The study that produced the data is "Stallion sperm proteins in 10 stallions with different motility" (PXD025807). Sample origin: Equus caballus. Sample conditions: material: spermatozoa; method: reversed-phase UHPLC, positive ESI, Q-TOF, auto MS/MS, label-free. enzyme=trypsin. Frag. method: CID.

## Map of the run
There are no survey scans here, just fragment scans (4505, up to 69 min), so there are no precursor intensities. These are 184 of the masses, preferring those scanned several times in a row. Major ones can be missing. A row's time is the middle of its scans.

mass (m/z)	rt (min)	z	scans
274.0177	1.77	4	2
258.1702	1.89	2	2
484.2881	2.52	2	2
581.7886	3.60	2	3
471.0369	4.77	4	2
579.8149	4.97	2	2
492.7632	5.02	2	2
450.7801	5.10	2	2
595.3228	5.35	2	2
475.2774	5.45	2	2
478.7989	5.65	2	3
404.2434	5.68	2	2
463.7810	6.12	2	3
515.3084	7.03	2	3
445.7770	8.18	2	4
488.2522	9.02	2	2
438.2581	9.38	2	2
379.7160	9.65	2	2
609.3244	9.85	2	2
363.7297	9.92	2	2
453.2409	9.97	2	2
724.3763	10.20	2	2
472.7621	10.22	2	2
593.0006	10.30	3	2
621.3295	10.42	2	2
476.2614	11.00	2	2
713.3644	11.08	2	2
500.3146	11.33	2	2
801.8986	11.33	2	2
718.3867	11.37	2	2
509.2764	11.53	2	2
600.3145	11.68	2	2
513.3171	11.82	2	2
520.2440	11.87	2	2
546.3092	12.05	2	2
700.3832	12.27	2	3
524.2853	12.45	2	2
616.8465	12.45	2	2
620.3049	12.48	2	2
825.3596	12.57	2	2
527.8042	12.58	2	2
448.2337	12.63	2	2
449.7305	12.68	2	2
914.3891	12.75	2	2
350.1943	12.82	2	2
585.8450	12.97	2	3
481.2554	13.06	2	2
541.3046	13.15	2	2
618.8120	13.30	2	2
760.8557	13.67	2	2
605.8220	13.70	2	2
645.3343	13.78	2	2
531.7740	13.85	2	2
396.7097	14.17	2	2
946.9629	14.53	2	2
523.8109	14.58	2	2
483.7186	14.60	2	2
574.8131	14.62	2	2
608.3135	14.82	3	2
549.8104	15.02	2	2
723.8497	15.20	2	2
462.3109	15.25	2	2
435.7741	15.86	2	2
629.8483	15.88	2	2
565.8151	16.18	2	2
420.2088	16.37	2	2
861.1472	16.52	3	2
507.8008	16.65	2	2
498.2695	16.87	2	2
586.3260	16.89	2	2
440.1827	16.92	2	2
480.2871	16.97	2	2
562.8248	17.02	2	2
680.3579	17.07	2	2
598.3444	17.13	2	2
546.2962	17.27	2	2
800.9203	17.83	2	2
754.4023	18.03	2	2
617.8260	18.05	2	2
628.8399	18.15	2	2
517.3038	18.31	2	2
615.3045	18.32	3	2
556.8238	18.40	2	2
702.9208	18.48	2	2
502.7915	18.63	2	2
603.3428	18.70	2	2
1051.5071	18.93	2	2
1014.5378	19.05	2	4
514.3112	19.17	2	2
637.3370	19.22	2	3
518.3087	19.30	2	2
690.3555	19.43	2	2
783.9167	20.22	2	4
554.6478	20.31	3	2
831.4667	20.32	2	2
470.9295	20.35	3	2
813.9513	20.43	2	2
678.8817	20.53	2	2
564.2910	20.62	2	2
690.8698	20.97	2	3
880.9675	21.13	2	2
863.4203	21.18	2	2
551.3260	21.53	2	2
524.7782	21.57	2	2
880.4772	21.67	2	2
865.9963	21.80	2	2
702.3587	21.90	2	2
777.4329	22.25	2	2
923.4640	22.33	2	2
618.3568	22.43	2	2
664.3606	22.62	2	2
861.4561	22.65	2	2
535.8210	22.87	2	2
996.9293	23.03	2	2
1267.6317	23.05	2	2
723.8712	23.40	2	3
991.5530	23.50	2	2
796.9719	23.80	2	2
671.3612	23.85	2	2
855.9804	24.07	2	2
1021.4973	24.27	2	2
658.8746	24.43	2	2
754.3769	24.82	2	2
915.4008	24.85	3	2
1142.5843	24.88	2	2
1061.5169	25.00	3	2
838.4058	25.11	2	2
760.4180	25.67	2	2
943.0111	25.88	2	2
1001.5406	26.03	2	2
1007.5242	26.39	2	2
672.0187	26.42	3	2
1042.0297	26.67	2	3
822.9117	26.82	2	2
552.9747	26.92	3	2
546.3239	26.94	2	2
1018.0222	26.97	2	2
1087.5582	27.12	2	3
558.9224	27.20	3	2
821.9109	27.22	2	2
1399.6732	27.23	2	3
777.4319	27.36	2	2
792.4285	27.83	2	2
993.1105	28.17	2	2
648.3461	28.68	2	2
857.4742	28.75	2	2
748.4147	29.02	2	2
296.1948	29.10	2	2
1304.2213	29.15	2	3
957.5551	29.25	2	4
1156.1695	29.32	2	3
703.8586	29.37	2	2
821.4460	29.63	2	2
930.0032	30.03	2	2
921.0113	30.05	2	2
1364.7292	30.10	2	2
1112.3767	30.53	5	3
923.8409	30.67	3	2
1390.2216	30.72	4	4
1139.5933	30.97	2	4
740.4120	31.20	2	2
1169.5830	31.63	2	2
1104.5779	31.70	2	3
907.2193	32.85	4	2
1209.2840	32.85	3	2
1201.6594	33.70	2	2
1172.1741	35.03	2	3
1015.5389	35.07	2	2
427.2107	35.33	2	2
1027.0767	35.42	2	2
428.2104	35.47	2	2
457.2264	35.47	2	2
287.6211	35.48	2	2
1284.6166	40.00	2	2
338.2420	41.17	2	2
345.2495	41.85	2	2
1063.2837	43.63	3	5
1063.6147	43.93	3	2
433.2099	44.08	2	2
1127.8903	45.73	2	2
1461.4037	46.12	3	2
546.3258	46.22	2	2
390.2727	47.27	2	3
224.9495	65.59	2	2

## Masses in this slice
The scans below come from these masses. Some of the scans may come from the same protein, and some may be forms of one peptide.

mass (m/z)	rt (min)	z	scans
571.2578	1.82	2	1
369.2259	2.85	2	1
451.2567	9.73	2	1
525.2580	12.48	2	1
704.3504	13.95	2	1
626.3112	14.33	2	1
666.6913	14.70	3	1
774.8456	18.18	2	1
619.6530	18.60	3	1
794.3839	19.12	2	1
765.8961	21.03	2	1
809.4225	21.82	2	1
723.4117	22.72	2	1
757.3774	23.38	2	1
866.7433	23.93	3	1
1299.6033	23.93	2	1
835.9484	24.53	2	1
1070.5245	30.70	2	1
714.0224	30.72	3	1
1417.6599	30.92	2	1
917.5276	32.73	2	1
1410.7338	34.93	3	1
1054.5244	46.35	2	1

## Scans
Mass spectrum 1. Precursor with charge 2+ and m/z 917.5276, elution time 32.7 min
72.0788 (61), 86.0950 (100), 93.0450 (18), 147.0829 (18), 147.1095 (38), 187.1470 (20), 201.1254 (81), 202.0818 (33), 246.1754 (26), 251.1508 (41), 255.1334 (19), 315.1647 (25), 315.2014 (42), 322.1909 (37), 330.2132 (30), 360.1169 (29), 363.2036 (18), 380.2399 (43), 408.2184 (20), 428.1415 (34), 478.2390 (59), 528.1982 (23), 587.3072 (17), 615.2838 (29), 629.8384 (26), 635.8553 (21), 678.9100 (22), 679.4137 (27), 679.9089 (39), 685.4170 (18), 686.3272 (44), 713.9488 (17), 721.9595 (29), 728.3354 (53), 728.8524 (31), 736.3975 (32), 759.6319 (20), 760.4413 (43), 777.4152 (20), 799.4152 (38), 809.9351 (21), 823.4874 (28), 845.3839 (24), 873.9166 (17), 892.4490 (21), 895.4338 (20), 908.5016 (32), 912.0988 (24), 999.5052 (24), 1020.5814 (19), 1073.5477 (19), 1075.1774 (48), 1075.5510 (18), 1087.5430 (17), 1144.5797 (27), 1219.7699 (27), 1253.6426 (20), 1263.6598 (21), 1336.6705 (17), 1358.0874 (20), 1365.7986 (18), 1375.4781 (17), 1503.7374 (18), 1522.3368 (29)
Sequences that fit:
1. NSIYHALLYSILTVVK: 90%
Source protein: Tetratricopeptide repeat domain 39D (TTC39D, F6WXM7)
Peak identities: imm. V = 72.0788 | imm. L/I = 86.0950 | b2 = 202.0818 | b3 = 315.1647 | b4 = 478.2390 | b5 = 615.2838 | b11-NH3^2+ = 629.8384 | y12^2+ = 678.9100 | y12^2+ M+1 = 679.4137 | b6 = 686.3272 | b13-H2O^2+ = 736.3975 | y13^2+ = 760.4413 | b7 = 799.4152 | b9 = 1075.5510 | b10-H2O = 1144.5797 | y11 = 1219.7699

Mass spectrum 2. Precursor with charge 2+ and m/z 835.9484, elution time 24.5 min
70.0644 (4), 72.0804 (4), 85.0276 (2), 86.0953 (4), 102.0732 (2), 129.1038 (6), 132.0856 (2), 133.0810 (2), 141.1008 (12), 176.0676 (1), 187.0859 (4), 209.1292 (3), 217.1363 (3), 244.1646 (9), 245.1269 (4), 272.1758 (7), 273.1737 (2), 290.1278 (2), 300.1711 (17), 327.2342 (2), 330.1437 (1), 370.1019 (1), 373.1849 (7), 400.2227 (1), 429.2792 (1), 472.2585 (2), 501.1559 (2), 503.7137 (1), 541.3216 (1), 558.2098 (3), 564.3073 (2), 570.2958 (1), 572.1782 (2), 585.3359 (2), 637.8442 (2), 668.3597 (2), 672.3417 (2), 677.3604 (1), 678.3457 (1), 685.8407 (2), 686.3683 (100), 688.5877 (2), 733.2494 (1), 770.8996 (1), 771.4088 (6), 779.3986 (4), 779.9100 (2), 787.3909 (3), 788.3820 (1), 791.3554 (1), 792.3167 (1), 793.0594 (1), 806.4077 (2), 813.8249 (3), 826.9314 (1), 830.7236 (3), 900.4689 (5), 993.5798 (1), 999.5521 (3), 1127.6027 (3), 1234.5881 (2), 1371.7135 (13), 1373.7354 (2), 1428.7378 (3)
Sequences that fit:
1. LWPFQVINDEGKPK: 99%
Source protein: Heat shock 70 kDa protein 1-like (HSPA1L, A0A9L0QWJ4)
Peak identities: imm. P = 70.0644 | imm. V = 72.0804 | imm. L/I = 86.0953 | y2 = 244.1646 | internal-PF = 245.1269 | a2 = 272.1758 | b2 = 300.1711 | internal-PFQ = 373.1849 | y4 = 429.2792 | y10^2+ = 564.3073 | internal-PFQVI = 585.3359 | y11^2+ = 637.8442 | b5 = 672.3417 | y12-H2O^2+ = 677.3604 | y12^2+ = 686.3683 | y13-NH3^2+ = 770.8996 | b6 = 771.4088 | y13^2+ = 779.3986 | y7 = 787.3909 | prec-H2O^2+ = 826.9314 | y8 = 900.4689 | y9 = 999.5521 | y10 = 1127.6027 | y12 = 1371.7135

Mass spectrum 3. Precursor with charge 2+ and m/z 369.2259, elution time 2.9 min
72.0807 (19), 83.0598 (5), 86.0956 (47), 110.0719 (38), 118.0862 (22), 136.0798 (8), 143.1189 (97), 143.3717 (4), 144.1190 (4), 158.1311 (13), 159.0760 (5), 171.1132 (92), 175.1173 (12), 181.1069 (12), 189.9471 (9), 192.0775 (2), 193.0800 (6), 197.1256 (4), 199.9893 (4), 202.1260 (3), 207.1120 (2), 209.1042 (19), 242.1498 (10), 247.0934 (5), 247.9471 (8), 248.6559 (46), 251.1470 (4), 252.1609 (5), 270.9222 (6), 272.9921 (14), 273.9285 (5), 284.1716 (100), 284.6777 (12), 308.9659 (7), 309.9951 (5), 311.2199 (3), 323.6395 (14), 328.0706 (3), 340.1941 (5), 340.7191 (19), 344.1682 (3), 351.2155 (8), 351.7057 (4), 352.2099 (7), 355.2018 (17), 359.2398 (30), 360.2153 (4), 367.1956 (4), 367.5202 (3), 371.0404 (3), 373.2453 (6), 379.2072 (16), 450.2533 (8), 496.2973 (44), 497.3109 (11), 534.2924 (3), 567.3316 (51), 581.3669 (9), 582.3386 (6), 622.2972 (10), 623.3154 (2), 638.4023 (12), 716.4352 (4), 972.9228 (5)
Sequences that fit:
1. GLAHAIR: 99%
Source protein: Glutathione S-transferase (A0A9L0SB09)
Peak identities: imm. L/I = 86.0956 | imm. H = 110.0719 | a2 = 143.1189 | b2 = 171.1132 | y1 = 175.1173 | internal-AH-CO = 181.1069 | internal-AH = 209.1042 | b3 = 242.1498 | y4^2+ = 248.6559 | y5^2+ = 284.1716 | y6^2+ = 340.7191 | a4 = 351.2155 | y3 = 359.2398 | prec-H2O^2+ = 360.2153 | b4 = 379.2072 | b5 = 450.2533 | y4 = 496.2973 | y5 = 567.3316

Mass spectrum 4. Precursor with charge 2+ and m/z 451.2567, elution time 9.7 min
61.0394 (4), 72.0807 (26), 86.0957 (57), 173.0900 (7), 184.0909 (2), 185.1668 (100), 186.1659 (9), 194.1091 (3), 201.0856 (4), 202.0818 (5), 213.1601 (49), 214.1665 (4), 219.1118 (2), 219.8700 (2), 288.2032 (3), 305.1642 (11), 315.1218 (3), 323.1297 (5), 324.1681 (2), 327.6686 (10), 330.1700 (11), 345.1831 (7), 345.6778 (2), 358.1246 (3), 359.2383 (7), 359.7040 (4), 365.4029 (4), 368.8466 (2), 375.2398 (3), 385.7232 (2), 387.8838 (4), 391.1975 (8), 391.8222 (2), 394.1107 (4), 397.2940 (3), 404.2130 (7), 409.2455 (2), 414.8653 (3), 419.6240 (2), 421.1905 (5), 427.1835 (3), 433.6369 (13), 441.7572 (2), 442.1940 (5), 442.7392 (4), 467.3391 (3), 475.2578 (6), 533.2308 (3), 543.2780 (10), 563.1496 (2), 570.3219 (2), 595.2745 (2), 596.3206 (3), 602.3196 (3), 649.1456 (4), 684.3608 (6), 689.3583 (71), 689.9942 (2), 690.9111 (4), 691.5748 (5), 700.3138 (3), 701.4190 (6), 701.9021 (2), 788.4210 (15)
Sequences that fit:
1. LVSNEALR: 90%
Source protein: Mitochondria-eating protein (SPATA18, A0A3Q2GWW7)
Peak identities: imm. V = 72.0807 | imm. L/I = 86.0957 | a2 = 185.1668 | internal-EA = 201.0856 | internal-SN = 202.0818 | b2 = 213.1601 | y2 = 288.2032 | y6^2+ = 345.1831 | y3 = 359.2383 | b5 = 543.2780 | y6 = 689.3583 | y7 = 788.4210

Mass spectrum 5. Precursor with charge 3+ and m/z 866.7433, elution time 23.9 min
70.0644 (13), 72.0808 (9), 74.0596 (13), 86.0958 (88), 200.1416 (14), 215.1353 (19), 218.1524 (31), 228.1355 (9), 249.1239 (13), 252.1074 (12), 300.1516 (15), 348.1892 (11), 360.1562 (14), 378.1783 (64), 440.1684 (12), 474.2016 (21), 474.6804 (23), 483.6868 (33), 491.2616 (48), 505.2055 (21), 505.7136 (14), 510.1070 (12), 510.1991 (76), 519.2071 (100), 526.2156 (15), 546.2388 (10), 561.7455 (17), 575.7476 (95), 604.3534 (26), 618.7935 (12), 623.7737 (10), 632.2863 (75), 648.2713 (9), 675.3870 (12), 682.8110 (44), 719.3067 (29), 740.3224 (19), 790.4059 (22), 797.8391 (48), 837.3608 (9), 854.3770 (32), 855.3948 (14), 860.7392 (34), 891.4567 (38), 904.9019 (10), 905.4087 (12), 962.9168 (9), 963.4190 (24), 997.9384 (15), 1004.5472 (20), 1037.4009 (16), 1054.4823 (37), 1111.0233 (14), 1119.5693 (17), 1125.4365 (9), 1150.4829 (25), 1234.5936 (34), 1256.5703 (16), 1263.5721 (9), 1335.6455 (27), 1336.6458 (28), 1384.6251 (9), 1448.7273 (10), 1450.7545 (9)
Sequences that fit:
1. NHC[Carbamidomethyl]HVAC[Carbamidomethyl]SALLTDDLTDAIIC[Carbamidomethyl]AK: 99%
Source protein: Lysozyme D1 (LOC100055156, F7DXW1)
Peak identities: imm. V = 72.0808 | y1^2+ = 74.0596 | imm. L/I = 86.0958 | y2 = 218.1524 | b2 = 252.1074 | b6^2+ = 360.1562 | y3 = 378.1783 | b7^2+ = 440.1684 | b8-H2O^2+ = 474.6804 | b8^2+ = 483.6868 | y4 = 491.2616 | b9-H2O^2+ = 510.1991 | b9^2+ = 519.2071 | b10^2+ = 575.7476 | y5 = 604.3534 | b11-NH3^2+ = 623.7737 | b11^2+ = 632.2863 | b5 = 648.2713 | y6 = 675.3870 | b12^2+ = 682.8110 | b6 = 719.3067 | b13^2+ = 740.3224 | y7 = 790.4059 | b14^2+ = 797.8391 | b15^2+ = 854.3770 | prec-H2O^3+ = 860.7392 | y8 = 891.4567 | b16^2+ = 904.9019 | b16^2+ M+1 = 905.4087 | b18^2+ = 997.9384 | y9 = 1004.5472 | b9 = 1037.4009 | b19^2+ = 1054.4823 | b20^2+ = 1111.0233 | y10 = 1119.5693 | b10 = 1150.4829 | y11 = 1234.5936 | b11 = 1263.5721 | y12 = 1335.6455 | y12 M+1 = 1336.6458 | y13 = 1448.7273

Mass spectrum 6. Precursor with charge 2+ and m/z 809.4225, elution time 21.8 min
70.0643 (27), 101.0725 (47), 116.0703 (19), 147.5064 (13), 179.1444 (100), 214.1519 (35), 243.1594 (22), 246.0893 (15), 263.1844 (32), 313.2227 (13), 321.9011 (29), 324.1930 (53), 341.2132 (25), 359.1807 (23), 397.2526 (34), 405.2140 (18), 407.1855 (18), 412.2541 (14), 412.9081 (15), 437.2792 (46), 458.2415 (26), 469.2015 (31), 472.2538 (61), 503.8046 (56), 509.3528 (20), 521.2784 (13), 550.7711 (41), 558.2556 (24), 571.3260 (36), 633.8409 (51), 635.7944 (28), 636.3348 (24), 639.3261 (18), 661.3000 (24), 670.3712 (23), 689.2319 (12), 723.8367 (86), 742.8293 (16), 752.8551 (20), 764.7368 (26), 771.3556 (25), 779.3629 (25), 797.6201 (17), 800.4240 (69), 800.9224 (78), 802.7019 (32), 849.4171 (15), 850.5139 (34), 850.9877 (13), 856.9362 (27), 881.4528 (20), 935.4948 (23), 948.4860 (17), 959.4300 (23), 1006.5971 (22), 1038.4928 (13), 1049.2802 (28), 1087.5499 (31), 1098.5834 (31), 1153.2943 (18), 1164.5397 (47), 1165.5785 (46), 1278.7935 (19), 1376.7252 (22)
Sequences that fit:
1. QIVLSEVEAQTLC[Carbamidomethyl]K: 90%
Source protein: Thioredoxin domain-containing protein 3 (NME8, F7A1E6)
Peak identities: a1 = 101.0725 | a2 = 214.1519 | a3 = 313.2227 | b3-NH3 = 324.1930 | b3 = 341.2132 | b4-NH3 = 437.2792 | y4 = 521.2784 | y11^2+ = 639.3261 | b6 = 670.3712 | prec-H2O^2+ = 800.4240 | prec-NH3^2+ = 800.9224 | y7 = 849.4171 | b8-NH3 = 881.4528 | y8 = 948.4860 | y10 = 1164.5397 | y12 = 1376.7252

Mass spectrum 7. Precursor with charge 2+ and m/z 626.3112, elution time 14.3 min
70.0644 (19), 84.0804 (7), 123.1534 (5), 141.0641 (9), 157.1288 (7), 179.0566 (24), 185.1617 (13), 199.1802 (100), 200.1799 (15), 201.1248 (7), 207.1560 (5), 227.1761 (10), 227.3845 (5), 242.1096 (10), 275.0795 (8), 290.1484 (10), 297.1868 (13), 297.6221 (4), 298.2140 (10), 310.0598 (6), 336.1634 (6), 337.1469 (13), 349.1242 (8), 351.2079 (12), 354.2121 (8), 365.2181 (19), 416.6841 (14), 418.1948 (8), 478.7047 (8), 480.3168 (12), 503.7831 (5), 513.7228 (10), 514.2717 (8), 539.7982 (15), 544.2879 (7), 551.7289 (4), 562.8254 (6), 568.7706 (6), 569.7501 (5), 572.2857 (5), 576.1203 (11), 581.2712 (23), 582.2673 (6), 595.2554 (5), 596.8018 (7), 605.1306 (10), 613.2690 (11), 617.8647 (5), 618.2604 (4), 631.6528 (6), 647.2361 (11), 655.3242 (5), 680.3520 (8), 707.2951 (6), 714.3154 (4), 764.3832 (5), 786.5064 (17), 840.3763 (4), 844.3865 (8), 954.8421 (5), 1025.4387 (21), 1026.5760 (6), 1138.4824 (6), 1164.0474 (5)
Sequences that fit:
1. LIANC[Carbamidomethyl]VYQDR: 99%
Source protein: EF-hand domain-containing family member C2 (EFHC2, A0A3Q2IC36)
Peak identities: a2 = 199.1802 | b2 = 227.1761 | y2 = 290.1484 | b3 = 298.2140 | b5 = 572.2857 | y4 = 581.2712 | y6 = 840.3763 | y8 = 1025.4387

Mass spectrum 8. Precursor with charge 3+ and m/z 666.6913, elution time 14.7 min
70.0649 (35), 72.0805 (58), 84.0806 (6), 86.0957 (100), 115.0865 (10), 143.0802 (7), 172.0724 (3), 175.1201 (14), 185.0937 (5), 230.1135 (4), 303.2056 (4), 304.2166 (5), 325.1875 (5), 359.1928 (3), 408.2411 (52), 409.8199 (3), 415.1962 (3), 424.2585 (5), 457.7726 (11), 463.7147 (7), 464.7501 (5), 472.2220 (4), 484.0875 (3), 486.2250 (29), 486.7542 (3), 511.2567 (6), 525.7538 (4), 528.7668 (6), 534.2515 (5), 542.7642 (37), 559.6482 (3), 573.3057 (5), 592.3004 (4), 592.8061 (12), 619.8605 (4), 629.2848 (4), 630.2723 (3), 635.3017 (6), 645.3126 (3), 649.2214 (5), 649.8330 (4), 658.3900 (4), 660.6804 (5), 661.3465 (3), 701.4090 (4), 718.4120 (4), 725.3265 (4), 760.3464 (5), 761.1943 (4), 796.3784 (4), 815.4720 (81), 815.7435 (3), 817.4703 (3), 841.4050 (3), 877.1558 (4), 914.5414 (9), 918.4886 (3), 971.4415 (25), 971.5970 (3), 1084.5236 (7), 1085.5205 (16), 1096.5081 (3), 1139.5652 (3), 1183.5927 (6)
Sequences that fit:
1. AASGTKEDPNLVPSITNKR: 99%
Source protein: Cytochrome c oxidase subunit 5B, mitochondrial (ANKRD23, A0A3Q2HIK9)
Peak identities: imm. P = 70.0649 | imm. V = 72.0805 | imm. K-NH3 = 84.0806 | imm. L/I = 86.0957 | a2 = 115.0865 | b2 = 143.0802 | y1 = 175.1201 | internal-PS = 185.0937 | b3 = 230.1135 | internal-PNL = 325.1875 | internal-TKE = 359.1928 | y7^2+ = 408.2411 | y8^2+ = 457.7726 | b10^2+ = 486.2250 | b11-NH3^2+ = 534.2515 | b11^2+ = 542.7642 | b12^2+ = 592.3004 | y11^2+ = 619.8605 | b7 = 645.3126 | prec-H2O^3+ = 660.6804 | y6 = 718.4120 | b8 = 760.3464 | y7 = 815.4720 | y8 = 914.5414 | b10 = 971.4415 | b11 = 1084.5236 | b12 = 1183.5927

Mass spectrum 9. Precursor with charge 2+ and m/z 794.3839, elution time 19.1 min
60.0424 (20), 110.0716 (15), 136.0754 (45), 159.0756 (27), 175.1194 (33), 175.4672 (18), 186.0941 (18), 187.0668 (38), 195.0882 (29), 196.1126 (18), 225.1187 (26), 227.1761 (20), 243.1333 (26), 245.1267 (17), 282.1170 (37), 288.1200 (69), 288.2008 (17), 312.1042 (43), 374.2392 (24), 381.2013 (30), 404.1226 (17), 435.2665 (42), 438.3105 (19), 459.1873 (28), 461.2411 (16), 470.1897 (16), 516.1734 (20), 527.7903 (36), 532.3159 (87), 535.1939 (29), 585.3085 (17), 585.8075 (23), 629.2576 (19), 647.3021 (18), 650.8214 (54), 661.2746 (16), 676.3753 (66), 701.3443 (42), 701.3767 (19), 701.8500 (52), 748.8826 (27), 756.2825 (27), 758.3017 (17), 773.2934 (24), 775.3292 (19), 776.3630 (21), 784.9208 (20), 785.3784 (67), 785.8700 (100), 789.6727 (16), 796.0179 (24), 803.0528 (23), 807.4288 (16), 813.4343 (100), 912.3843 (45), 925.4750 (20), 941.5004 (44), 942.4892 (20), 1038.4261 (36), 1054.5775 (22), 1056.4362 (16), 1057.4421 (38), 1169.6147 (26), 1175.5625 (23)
Sequences that fit:
1. GETMDLQHGSPFLR: 99%
Source protein: L-lactate dehydrogenase (LDHAL6B, A0A9L0SXS2)
Peak identities: imm. H = 110.0716 | a2 = 159.0756 | y1 = 175.1194 | internal-HG = 195.0882 | internal-PF = 245.1267 | internal-HGS = 282.1170 | b3 = 288.1200 | y2 = 288.2008 | y3 = 435.2665 | b5-H2O = 516.1734 | y9^2+ = 527.7903 | y4 = 532.3159 | y10^2+ = 585.3085 | y10^2+ M+1 = 585.8075 | b6-H2O = 629.2576 | y11^2+ = 650.8214 | y6 = 676.3753 | y12^2+ = 701.3443 | y12^2+ M+1 = 701.8500 | b7-NH3 = 758.3017 | b7 = 775.3292 | prec-H2O^2+ = 785.3784 | prec-NH3^2+ = 785.8700 | y7 = 813.4343 | b8 = 912.3843 | y8 = 941.5004 | b10-H2O = 1038.4261 | y9 = 1054.5775 | b10 = 1056.4362 | y10 = 1169.6147

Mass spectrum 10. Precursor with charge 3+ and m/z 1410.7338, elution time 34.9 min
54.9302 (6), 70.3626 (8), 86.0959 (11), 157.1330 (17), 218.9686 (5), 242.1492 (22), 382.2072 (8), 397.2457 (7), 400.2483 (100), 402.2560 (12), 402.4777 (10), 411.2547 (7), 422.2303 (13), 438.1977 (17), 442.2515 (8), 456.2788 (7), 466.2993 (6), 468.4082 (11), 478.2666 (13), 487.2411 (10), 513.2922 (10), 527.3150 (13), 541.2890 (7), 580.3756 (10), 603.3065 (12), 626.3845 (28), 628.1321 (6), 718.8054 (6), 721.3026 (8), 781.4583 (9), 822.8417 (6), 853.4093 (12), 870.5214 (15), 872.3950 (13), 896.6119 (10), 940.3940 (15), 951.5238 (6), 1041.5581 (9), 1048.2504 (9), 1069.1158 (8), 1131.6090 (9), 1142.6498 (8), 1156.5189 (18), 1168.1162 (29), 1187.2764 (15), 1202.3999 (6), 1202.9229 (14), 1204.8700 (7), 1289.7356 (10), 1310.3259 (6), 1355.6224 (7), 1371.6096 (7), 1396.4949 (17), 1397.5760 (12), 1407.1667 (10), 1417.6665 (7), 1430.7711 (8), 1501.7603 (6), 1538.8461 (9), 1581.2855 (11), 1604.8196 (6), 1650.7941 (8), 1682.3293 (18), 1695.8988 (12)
Sequences that fit: no peptide assigned

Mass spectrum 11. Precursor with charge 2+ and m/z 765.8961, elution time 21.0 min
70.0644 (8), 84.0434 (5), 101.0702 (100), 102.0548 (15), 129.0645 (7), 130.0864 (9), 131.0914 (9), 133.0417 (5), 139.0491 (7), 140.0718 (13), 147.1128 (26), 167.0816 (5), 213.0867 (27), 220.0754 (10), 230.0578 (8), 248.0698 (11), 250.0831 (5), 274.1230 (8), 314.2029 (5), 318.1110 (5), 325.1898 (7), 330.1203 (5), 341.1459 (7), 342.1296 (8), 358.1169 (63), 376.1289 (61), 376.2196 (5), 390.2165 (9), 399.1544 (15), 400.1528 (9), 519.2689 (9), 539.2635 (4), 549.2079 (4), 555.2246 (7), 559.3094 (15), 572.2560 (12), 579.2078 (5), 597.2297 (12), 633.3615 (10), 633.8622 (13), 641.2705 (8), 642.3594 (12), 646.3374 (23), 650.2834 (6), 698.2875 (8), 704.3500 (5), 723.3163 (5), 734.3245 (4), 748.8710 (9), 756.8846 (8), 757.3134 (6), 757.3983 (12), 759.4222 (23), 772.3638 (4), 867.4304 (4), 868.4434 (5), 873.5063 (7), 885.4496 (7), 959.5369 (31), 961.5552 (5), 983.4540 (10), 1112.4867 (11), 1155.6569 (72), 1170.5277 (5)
Sequences that fit:
1. C[Carbamidomethyl]SQPVSILSPDSLK: 99%
Source protein: Acrosin-binding protein (ACRBP, A0A9L0R2I4)
Peak identities: imm. P = 70.0644 | imm. Q-NH3 = 84.0434 | imm. Q = 101.0702 | y1-NH3 = 130.0864 | a1 = 133.0417 | y1 = 147.1128 | internal-PD = 213.0867 | a2 = 220.0754 | b2-H2O = 230.0578 | b2 = 248.0698 | b3-H2O = 358.1169 | b3 = 376.1289 | b5-NH3 = 555.2246 | y5 = 559.3094 | b5 = 572.2560 | y12-H2O^2+ = 633.3615 | y12-H2O^2+ M+1 = 633.8622 | b6-H2O = 641.2705 | y12^2+ = 642.3594 | y6 = 646.3374 | prec-H2O^2+ = 756.8846 | y7 = 759.4222 | b7 = 772.3638 | b8-H2O = 867.4304 | b8 = 885.4496 | y9 = 959.5369 | y11 = 1155.6569

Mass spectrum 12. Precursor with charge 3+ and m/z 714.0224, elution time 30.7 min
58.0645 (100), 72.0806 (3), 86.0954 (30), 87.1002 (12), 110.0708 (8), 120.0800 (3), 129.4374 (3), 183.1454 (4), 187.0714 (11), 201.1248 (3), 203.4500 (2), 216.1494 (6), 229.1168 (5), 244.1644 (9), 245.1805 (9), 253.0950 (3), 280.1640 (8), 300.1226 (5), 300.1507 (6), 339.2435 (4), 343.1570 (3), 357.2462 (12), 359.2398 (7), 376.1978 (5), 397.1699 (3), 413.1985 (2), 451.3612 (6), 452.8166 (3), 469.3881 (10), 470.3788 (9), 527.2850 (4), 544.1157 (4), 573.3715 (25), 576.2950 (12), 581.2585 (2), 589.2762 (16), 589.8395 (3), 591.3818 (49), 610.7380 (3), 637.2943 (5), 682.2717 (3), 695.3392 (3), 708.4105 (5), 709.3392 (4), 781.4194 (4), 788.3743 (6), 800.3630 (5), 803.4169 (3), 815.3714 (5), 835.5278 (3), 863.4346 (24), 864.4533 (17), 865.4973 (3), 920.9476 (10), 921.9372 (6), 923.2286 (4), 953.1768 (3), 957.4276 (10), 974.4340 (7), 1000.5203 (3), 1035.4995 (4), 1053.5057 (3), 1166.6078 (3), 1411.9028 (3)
Sequences that fit:
1. ADLDPSLDFLDSLEHDIPK: 90%
Source protein: Radial spoke head protein 9 homolog (RSPH9, A0A9L0TK33)
Peak identities: imm. L/I = 86.0954 | imm. H = 110.0708 | imm. F = 120.0800 | b2 = 187.0714 | y2 = 244.1644 | b3 = 300.1507 | y3 = 357.2462 | b4-H2O = 397.1699 | internal-LDPS = 413.1985 | b6-H2O = 581.2585 | y15^2+ = 863.4346 | y16^2+ = 920.9476 | b9 = 974.4340 | y9-H2O = 1035.4995 | y9 = 1053.5057 | y10 = 1166.6078

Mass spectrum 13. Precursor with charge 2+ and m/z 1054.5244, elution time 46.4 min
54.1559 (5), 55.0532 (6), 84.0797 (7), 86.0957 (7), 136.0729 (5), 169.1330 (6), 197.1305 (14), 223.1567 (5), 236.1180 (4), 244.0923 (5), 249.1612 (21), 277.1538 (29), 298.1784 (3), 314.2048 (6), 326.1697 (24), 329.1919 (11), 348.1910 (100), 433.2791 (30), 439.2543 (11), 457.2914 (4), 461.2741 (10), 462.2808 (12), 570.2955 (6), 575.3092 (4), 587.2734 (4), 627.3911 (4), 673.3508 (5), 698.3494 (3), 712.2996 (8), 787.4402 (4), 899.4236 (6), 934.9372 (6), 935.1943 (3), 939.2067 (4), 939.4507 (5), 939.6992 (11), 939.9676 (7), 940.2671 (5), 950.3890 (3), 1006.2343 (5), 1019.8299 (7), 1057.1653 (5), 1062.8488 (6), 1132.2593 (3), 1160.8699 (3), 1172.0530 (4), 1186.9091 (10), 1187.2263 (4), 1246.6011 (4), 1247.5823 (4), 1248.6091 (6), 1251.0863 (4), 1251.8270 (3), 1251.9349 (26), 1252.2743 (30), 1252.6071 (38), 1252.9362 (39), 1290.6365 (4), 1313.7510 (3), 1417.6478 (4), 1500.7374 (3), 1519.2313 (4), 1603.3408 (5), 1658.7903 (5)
Sequences that fit: unknown
Seems to contain ions of: IYAIPVEIMQGTGEELFDHIVSC[Carbamidomethyl]ISDFLDYMGIKGPR/4 at m/z 1054.26, with b2 = 277.1538 | y3 = 329.1919 | b3 = 348.1910 | y4 = 457.2914 | b4 = 461.2741 | y6 = 627.3911

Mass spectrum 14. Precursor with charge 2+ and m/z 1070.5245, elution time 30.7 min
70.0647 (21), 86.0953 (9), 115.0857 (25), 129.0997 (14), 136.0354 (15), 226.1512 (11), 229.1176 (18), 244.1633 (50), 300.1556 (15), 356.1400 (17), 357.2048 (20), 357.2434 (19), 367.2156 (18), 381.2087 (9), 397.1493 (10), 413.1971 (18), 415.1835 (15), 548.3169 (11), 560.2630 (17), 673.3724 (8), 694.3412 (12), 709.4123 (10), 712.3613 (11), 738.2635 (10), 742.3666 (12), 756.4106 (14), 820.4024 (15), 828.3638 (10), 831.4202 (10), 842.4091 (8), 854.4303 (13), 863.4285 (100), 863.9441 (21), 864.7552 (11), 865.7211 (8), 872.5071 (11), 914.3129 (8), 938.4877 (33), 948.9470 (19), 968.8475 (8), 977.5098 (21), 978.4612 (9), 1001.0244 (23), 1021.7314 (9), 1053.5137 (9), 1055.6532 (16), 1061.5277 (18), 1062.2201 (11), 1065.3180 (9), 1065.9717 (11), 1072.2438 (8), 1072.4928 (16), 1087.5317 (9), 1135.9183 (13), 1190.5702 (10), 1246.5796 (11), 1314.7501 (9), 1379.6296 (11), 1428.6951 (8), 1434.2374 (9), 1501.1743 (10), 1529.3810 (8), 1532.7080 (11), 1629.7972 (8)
The same neutral mass as scan 12, at another charge and at about the same time. The peaks in common include scan 12's b3, y2, y3, y9 and y15^2+.
Sequences that fit:
1. ADLDPSLDFLDSLEHDIPK: 90%
Source protein: Radial spoke head protein 9 homolog (RSPH9, A0A9L0TK33)
Peak identities: imm. P = 70.0647 | imm. L/I = 86.0953 | y2 = 244.1633 | b3 = 300.1556 | y3 = 357.2434 | b4 = 415.1835 | b7-H2O = 694.3412 | b7 = 712.3613 | y15-H2O^2+ = 854.4303 | y15^2+ = 863.4285 | y8 = 938.4877 | b17^2+ = 948.9470 | y17^2+ = 977.5098 | y9 = 1053.5137 | prec-H2O^2+ = 1061.5277 | b10 = 1087.5317 | y12 = 1428.6951

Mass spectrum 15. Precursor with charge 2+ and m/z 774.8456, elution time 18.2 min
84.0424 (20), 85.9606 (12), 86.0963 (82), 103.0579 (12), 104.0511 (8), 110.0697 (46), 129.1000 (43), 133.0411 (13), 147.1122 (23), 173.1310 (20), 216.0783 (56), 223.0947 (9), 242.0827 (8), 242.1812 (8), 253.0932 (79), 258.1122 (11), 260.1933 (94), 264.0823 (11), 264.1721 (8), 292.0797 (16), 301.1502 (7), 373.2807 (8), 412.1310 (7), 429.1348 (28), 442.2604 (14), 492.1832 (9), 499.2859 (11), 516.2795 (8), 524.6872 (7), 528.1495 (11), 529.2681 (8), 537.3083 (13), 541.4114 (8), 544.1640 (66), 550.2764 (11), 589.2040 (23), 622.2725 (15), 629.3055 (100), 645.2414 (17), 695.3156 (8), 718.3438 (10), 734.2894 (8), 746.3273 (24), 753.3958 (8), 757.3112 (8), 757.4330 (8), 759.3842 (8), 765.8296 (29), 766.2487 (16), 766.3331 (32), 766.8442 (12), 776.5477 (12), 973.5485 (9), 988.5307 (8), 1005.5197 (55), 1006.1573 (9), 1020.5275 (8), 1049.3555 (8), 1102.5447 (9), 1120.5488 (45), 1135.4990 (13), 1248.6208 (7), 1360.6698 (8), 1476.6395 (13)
Sequences that fit:
1. C[Carbamidomethyl]MHDPDYEQLLK: 99%
Source protein: L-amino-acid oxidase (IL4I1, A0A5F5PJ15)
Peak identities: imm. L/I = 86.0963 | imm. M = 104.0511 | imm. H = 110.0697 | y1-H2O = 129.1000 | a1 = 133.0411 | y1 = 147.1122 | internal-HD = 253.0932 | y2 = 260.1933 | a2 = 264.0823 | b2 = 292.0797 | y3 = 373.2807 | b3 = 429.1348 | b8^2+ = 524.6872 | b4 = 544.1640 | y10^2+ = 629.3055 | b10^2+ = 645.2414 | internal-PDYEQL = 746.3273 | prec-H2O^2+ = 765.8296 | prec-NH3^2+ = 766.3331 | y8 = 1005.5197 | y9-H2O = 1102.5447 | y9 = 1120.5488

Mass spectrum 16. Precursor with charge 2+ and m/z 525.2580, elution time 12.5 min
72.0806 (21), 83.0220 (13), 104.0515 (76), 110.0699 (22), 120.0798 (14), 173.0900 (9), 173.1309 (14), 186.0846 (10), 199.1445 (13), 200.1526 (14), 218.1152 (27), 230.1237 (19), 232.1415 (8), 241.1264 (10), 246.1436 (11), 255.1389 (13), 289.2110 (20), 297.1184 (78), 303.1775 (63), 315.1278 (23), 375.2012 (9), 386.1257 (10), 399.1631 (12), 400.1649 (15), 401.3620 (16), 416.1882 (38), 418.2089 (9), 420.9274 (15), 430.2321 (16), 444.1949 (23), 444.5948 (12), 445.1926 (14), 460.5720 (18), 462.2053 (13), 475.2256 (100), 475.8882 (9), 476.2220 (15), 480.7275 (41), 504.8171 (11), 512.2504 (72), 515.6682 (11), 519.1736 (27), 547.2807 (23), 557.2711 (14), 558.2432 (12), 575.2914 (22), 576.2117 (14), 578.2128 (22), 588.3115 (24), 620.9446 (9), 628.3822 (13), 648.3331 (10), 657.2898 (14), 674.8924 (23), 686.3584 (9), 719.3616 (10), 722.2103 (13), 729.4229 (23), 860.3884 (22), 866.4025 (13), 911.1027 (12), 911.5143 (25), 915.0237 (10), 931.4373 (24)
Sequences that fit:
1. EANFLGDQR: 90%
Source protein: Uncharacterized protein (A0A3Q2H3V5)
Peak identities: imm. F = 120.0798 | a2 = 173.0900 | b3-H2O = 297.1184 | y2 = 303.1775 | b3 = 315.1278 | internal-NFL = 375.2012 | y3 = 418.2089 | b4-H2O = 444.1949 | b4 = 462.2053 | y4 = 475.2256 | b5-H2O = 557.2711 | b5 = 575.2914 | y5 = 588.3115

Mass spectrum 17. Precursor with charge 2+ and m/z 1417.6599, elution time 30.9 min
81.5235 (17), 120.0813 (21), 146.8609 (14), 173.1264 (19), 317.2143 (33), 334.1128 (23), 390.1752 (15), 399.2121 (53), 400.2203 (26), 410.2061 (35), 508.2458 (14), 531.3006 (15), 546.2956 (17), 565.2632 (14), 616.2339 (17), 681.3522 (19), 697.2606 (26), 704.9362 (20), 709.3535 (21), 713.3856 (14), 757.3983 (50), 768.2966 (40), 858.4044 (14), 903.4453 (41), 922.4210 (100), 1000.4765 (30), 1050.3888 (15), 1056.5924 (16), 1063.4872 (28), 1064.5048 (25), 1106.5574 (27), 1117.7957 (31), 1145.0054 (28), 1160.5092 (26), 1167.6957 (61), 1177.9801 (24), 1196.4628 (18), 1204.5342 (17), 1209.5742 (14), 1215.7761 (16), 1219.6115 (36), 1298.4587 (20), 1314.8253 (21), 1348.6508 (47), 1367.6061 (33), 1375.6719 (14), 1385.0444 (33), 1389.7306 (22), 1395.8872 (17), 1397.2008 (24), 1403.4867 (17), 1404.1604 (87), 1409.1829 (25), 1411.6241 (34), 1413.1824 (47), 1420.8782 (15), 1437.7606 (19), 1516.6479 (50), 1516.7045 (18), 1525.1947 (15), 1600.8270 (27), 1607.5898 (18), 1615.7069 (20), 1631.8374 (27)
Sequences that fit:
1. GLEVFYPELGNVGC[Carbamidomethyl]MFVPVC[Carbamidomethyl]NNYR: 90%
Source protein: Phosphatidylethanolamine binding protein 4 (PEBP4, A0A9L0T910)
Peak identities: imm. F = 120.0813 | b5 = 546.2956 | b6 = 709.3535 | y7 = 922.4210 | y18^2+ = 1063.4872 | y19^2+ = 1145.0054 | b11 = 1219.6115 | b13 = 1375.6719 | y12 = 1516.6479 | y13 = 1615.7069

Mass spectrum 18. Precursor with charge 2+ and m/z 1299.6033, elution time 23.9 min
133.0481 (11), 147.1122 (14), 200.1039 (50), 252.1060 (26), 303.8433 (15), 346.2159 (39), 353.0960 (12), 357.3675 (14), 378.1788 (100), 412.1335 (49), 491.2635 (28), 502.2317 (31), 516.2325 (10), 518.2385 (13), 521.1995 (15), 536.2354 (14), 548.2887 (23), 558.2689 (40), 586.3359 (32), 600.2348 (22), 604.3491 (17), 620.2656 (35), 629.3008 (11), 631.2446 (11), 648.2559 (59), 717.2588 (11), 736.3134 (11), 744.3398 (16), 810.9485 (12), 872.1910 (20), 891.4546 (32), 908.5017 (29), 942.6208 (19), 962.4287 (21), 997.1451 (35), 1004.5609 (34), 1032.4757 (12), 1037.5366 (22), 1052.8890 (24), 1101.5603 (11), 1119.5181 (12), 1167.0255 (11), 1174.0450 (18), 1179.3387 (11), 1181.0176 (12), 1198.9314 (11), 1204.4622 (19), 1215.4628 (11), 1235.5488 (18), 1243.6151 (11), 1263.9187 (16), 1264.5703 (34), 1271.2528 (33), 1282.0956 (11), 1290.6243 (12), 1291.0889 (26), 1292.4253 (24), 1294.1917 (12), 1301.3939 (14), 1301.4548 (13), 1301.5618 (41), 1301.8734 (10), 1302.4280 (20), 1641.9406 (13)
The same neutral mass as scan 5, at another charge and at about the same time. The peaks in common include scan 5's b2, b5, y3, y4, y5, y8 and y9.
Sequences that fit:
1. NHC[Carbamidomethyl]HVAC[Carbamidomethyl]SALLTDDLTDAIIC[Carbamidomethyl]AK: 90%
Source protein: Lysozyme D1 (LOC100055156, F7DXW1)
Peak identities: y1 = 147.1122 | b2 = 252.1060 | y3 = 378.1788 | b3 = 412.1335 | y4 = 491.2635 | y5 = 604.3491 | a5 = 620.2656 | b5-NH3 = 631.2446 | b5 = 648.2559 | y8 = 891.4546 | b17^2+ = 962.4287 | y9 = 1004.5609 | y10-H2O = 1101.5603 | y21^2+ = 1174.0450 | prec-H2O^2+ = 1290.6243 | prec-NH3^2+ = 1291.0889

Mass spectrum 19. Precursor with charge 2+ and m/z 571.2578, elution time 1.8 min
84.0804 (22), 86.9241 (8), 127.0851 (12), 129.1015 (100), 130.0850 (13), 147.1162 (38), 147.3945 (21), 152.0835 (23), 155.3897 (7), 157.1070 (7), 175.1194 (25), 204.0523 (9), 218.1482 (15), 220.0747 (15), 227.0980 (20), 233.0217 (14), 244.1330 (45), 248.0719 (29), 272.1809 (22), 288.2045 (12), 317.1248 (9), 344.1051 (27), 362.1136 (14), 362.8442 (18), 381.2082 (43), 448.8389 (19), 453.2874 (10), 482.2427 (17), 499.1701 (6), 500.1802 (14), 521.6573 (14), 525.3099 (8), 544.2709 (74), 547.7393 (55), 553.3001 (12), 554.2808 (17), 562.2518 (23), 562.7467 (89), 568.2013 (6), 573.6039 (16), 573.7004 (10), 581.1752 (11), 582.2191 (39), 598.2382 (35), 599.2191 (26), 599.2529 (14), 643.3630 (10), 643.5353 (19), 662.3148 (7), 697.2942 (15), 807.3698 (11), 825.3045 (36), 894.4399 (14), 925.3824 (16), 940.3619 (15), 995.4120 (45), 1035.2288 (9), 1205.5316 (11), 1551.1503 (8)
Sequences that fit:
1. C[Carbamidomethyl]SNHVYYAK: 99%
Source protein: Acrosin-binding protein (ACRBP, A0A9L0R2I4)
Peak identities: imm. K-NH3 = 84.0804 | y1-H2O = 129.1015 | y1-NH3 = 130.0850 | y2 = 218.1482 | a2 = 220.0747 | b2 = 248.0719 | b3-H2O = 344.1051 | b3 = 362.1136 | y3 = 381.2082 | y8-H2O^2+ = 482.2427 | b4 = 499.1701 | y4 = 544.2709 | prec-H2O^2+ = 562.2518 | prec-NH3^2+ = 562.7467 | b5 = 598.2382 | y7 = 894.4399 | b8 = 995.4120

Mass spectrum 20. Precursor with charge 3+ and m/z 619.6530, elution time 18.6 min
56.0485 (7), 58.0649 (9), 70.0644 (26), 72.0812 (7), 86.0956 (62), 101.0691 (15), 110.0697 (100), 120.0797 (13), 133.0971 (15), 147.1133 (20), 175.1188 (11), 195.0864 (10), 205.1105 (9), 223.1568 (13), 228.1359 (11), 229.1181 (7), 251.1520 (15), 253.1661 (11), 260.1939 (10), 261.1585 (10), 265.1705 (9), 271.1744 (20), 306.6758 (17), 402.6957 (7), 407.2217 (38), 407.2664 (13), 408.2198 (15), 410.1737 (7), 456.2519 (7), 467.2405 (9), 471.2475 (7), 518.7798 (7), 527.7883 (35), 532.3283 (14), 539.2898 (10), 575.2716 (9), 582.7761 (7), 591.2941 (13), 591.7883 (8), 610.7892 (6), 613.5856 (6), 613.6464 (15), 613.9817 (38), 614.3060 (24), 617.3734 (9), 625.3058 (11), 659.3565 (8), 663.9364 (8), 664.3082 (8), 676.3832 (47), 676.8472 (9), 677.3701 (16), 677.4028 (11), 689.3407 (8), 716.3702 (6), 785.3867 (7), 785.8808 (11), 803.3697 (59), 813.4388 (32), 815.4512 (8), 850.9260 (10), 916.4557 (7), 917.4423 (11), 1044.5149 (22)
Relative to scan 9, the neutral mass is about 269.18 Da heavier. The peaks in common include that scan's y1, y4, y6, y7 and y9^2+. Moved by the same mass: scan 9's b7 to 1044.5149 (b9 here).
Sequences that fit:
1. LRGETMDLQHGSPFLR: 99%
Source protein: L-lactate dehydrogenase (LDHAL6B, A0A9L0SXS2)
Peak identities: imm. P = 70.0644 | imm. L/I = 86.0956 | imm. H = 110.0697 | imm. F = 120.0797 | y1 = 175.1188 | internal-HG = 195.0864 | internal-DL = 229.1181 | b2-NH3 = 253.1661 | internal-FL = 261.1585 | y2-NH3 = 271.1744 | y7^2+ = 407.2217 | b4 = 456.2519 | y8^2+ = 471.2475 | y9-H2O^2+ = 518.7798 | y9^2+ = 527.7883 | y4 = 532.3283 | b5-H2O = 539.2898 | b10-NH3^2+ = 582.7761 | b10^2+ = 591.2941 | b11-H2O^2+ = 610.7892 | prec-H2O^3+ = 613.6464 | prec-NH3^3+ = 613.9817 | y6-NH3 = 659.3565 | y6 = 676.3832 | b14^2+ = 785.3867 | y14-NH3^2+ = 785.8808 | b7 = 803.3697 | y7 = 813.4388 | b8 = 916.4557 | b9 = 1044.5149

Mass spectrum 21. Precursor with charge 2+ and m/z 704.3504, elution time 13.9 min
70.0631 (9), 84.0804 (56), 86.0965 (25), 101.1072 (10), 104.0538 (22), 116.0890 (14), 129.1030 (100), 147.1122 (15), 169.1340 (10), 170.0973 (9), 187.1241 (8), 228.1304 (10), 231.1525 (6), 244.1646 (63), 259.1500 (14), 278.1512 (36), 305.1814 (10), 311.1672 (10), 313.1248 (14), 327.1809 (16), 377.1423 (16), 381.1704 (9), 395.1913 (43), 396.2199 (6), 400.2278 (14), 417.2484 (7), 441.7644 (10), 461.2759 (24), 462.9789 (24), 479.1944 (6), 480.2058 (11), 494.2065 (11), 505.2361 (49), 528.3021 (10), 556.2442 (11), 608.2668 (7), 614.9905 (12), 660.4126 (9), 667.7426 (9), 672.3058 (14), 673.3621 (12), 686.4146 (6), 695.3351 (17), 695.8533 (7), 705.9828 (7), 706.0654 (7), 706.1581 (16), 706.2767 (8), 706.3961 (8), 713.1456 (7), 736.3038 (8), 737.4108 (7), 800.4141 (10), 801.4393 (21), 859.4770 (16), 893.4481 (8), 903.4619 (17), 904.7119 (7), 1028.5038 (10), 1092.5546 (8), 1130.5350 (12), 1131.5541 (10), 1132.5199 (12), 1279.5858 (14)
Sequences that fit:
1. KFNDPVVQSDMK: 99%
Source protein: Heat shock 70 kDa protein 1-like (HSPA1L, A0A9L0QWJ4)
Peak identities: imm. P = 70.0631 | imm. K-NH3 = 84.0804 | a1 = 101.1072 | imm. M = 104.0538 | y1 = 147.1122 | y2 = 278.1512 | internal-FND = 377.1423 | y7-NH3^2+ = 395.1913 | y4 = 480.2058 | b4 = 505.2361 | y5 = 608.2668 | prec-H2O^2+ = 695.3351 | b7 = 800.4141 | y8 = 903.4619 | b10 = 1130.5350 | y10 = 1132.5199 | y11 = 1279.5858

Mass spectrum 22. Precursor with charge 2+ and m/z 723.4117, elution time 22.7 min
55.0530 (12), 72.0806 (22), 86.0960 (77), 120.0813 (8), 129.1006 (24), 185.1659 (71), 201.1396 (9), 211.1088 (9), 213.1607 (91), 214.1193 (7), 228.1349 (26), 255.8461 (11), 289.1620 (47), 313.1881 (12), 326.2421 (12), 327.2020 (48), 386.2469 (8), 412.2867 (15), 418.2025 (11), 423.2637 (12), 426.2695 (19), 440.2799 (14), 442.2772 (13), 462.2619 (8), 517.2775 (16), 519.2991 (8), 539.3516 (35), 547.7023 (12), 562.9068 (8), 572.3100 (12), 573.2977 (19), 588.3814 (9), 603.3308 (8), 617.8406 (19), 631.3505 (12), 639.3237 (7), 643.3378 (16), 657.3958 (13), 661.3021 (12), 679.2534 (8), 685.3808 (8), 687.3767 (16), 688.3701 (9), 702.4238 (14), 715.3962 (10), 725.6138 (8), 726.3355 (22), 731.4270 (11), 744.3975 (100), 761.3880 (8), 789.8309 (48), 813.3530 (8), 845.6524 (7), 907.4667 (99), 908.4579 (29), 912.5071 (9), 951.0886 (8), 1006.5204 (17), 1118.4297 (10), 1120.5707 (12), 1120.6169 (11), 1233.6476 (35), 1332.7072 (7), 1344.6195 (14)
Sequences that fit:
1. IVLNVYGGLVENR: 99%
Source protein: EF-hand domain-containing family member C2 (EFHC2, A0A3Q2IC36)
Peak identities: imm. V = 72.0806 | imm. L/I = 86.0960 | a2 = 185.1659 | b2 = 213.1607 | internal-NV = 214.1193 | internal-LN = 228.1349 | y2 = 289.1620 | b3 = 326.2421 | internal-VLN = 327.2020 | y3 = 418.2025 | b4-NH3 = 423.2637 | internal-VLNV = 426.2695 | b4 = 440.2799 | y4 = 517.2775 | b5 = 539.3516 | b6-NH3 = 685.3808 | y6 = 687.3767 | b6 = 702.4238 | y7 = 744.3975 | y8 = 907.4667 | b9-NH3 = 912.5071 | y9 = 1006.5204 | y10 = 1120.5707 | y11 = 1233.6476 | y12 = 1332.7072

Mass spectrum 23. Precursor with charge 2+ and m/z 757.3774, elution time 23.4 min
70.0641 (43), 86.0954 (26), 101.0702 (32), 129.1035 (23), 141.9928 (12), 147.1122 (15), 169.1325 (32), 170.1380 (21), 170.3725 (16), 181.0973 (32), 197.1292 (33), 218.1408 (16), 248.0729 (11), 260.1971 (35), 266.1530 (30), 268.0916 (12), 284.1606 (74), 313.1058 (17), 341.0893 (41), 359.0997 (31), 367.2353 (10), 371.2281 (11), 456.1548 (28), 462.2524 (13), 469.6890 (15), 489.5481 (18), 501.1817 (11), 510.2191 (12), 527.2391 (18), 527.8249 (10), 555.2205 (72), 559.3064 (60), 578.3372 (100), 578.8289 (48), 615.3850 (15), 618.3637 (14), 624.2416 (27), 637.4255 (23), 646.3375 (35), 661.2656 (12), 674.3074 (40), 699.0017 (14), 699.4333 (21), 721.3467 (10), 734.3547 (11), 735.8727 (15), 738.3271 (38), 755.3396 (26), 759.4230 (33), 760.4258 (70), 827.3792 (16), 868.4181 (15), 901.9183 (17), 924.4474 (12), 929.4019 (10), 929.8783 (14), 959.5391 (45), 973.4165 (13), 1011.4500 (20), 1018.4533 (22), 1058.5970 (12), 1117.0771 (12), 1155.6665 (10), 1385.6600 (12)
Against scan 11, the neutral mass is about 17.04 Da lighter. Recurring here: that scan's b2, y1, y5, y6, y7, y9 and y11. Moved by the same mass: scan 11's b3 to 359.0997, b5 to 555.2205, b7 to 755.3396, b8 to 868.4181.
Sequences that fit:
1. C[Carbamidomethyl]SQ[Ammonia-loss]PVSILSPDSLK: 90%
Source protein: Acrosin-binding protein (ACRBP, A0A9L0R2I4)
Peak identities: imm. P = 70.0641 | imm. L/I = 86.0954 | y1-H2O = 129.1035 | y1 = 147.1122 | internal-PV-CO = 169.1325 | internal-PV = 197.1292 | b2 = 248.0729 | y2 = 260.1971 | internal-PVS = 284.1606 | b3-H2O = 341.0893 | b3 = 359.0997 | b4 = 456.1548 | y4 = 462.2524 | b5 = 555.2205 | y5 = 559.3064 | y11^2+ = 578.3372 | b6-H2O = 624.2416 | y6 = 646.3375 | b7 = 755.3396 | y7 = 759.4230 | b8 = 868.4181 | y9 = 959.5391 | y10 = 1058.5970 | y11 = 1155.6665

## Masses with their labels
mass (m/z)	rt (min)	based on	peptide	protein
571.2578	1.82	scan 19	C[Carbamidomethyl]SNHVYYAK	ACRBP
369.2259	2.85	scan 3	GLAHAIR	Glutathione S-transferase (A0A9L0SB09)
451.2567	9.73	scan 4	LVSNEALR	SPATA18
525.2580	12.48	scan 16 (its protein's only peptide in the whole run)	EANFLGDQR	Uncharacterized protein (A0A3Q2H3V5) (rests on one peptide)
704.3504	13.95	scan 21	KFNDPVVQSDMK	HSPA1L
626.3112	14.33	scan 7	LIANC[Carbamidomethyl]VYQDR	EFHC2
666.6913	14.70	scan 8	AASGTKEDPNLVPSITNKR	ANKRD23
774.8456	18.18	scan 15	C[Carbamidomethyl]MHDPDYEQLLK	IL4I1
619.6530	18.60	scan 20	LRGETMDLQHGSPFLR	LDHAL6B
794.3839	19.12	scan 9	GETMDLQHGSPFLR	LDHAL6B
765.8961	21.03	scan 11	C[Carbamidomethyl]SQPVSILSPDSLK	ACRBP
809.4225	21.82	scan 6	QIVLSEVEAQTLC[Carbamidomethyl]K	NME8
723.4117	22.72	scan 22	IVLNVYGGLVENR	EFHC2
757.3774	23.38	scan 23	C[Carbamidomethyl]SQ[Ammonia-loss]PVSILSPDSLK	ACRBP
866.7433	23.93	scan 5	NHC[Carbamidomethyl]HVAC[Carbamidomethyl]SALLTDDLTDAIIC[Carbamidomethyl]AK	Lysozyme D1 (F7DXW1)
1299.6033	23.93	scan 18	NHC[Carbamidomethyl]HVAC[Carbamidomethyl]SALLTDDLTDAIIC[Carbamidomethyl]AK	Lysozyme D1 (F7DXW1)
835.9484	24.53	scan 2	LWPFQVINDEGKPK	HSPA1L
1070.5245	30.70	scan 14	ADLDPSLDFLDSLEHDIPK	RSPH9
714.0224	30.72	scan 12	ADLDPSLDFLDSLEHDIPK	RSPH9
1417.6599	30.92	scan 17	GLEVFYPELGNVGC[Carbamidomethyl]MFVPVC[Carbamidomethyl]NNYR	PEBP4
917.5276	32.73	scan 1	NSIYHALLYSILTVVK	TTC39D
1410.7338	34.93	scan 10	unassigned	-
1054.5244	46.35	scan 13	unassigned	-

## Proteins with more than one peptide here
- Scans 2 and 21: 2 peptides of Heat shock 70 kDa protein 1-like (HSPA1L, A0A9L0QWJ4). These scans cover residues 814-839 of its 1376 residues.
- Scans 7 and 22: 2 peptides of EF-hand domain-containing family member C2 (EFHC2, A0A3Q2IC36). These scans cover residues 336-348 and 672-681 of its 782 residues.
- Scans 9 and 20: 2 peptides of L-lactate dehydrogenase (LDHAL6B, A0A9L0SXS2). These scans cover residues 99-114 of its 351 residues.
- Scans 11, 19 and 23: 2 peptides of Acrosin-binding protein (ACRBP, A0A9L0R2I4). These scans cover residues 244-252 and 256-269 of its 676 residues.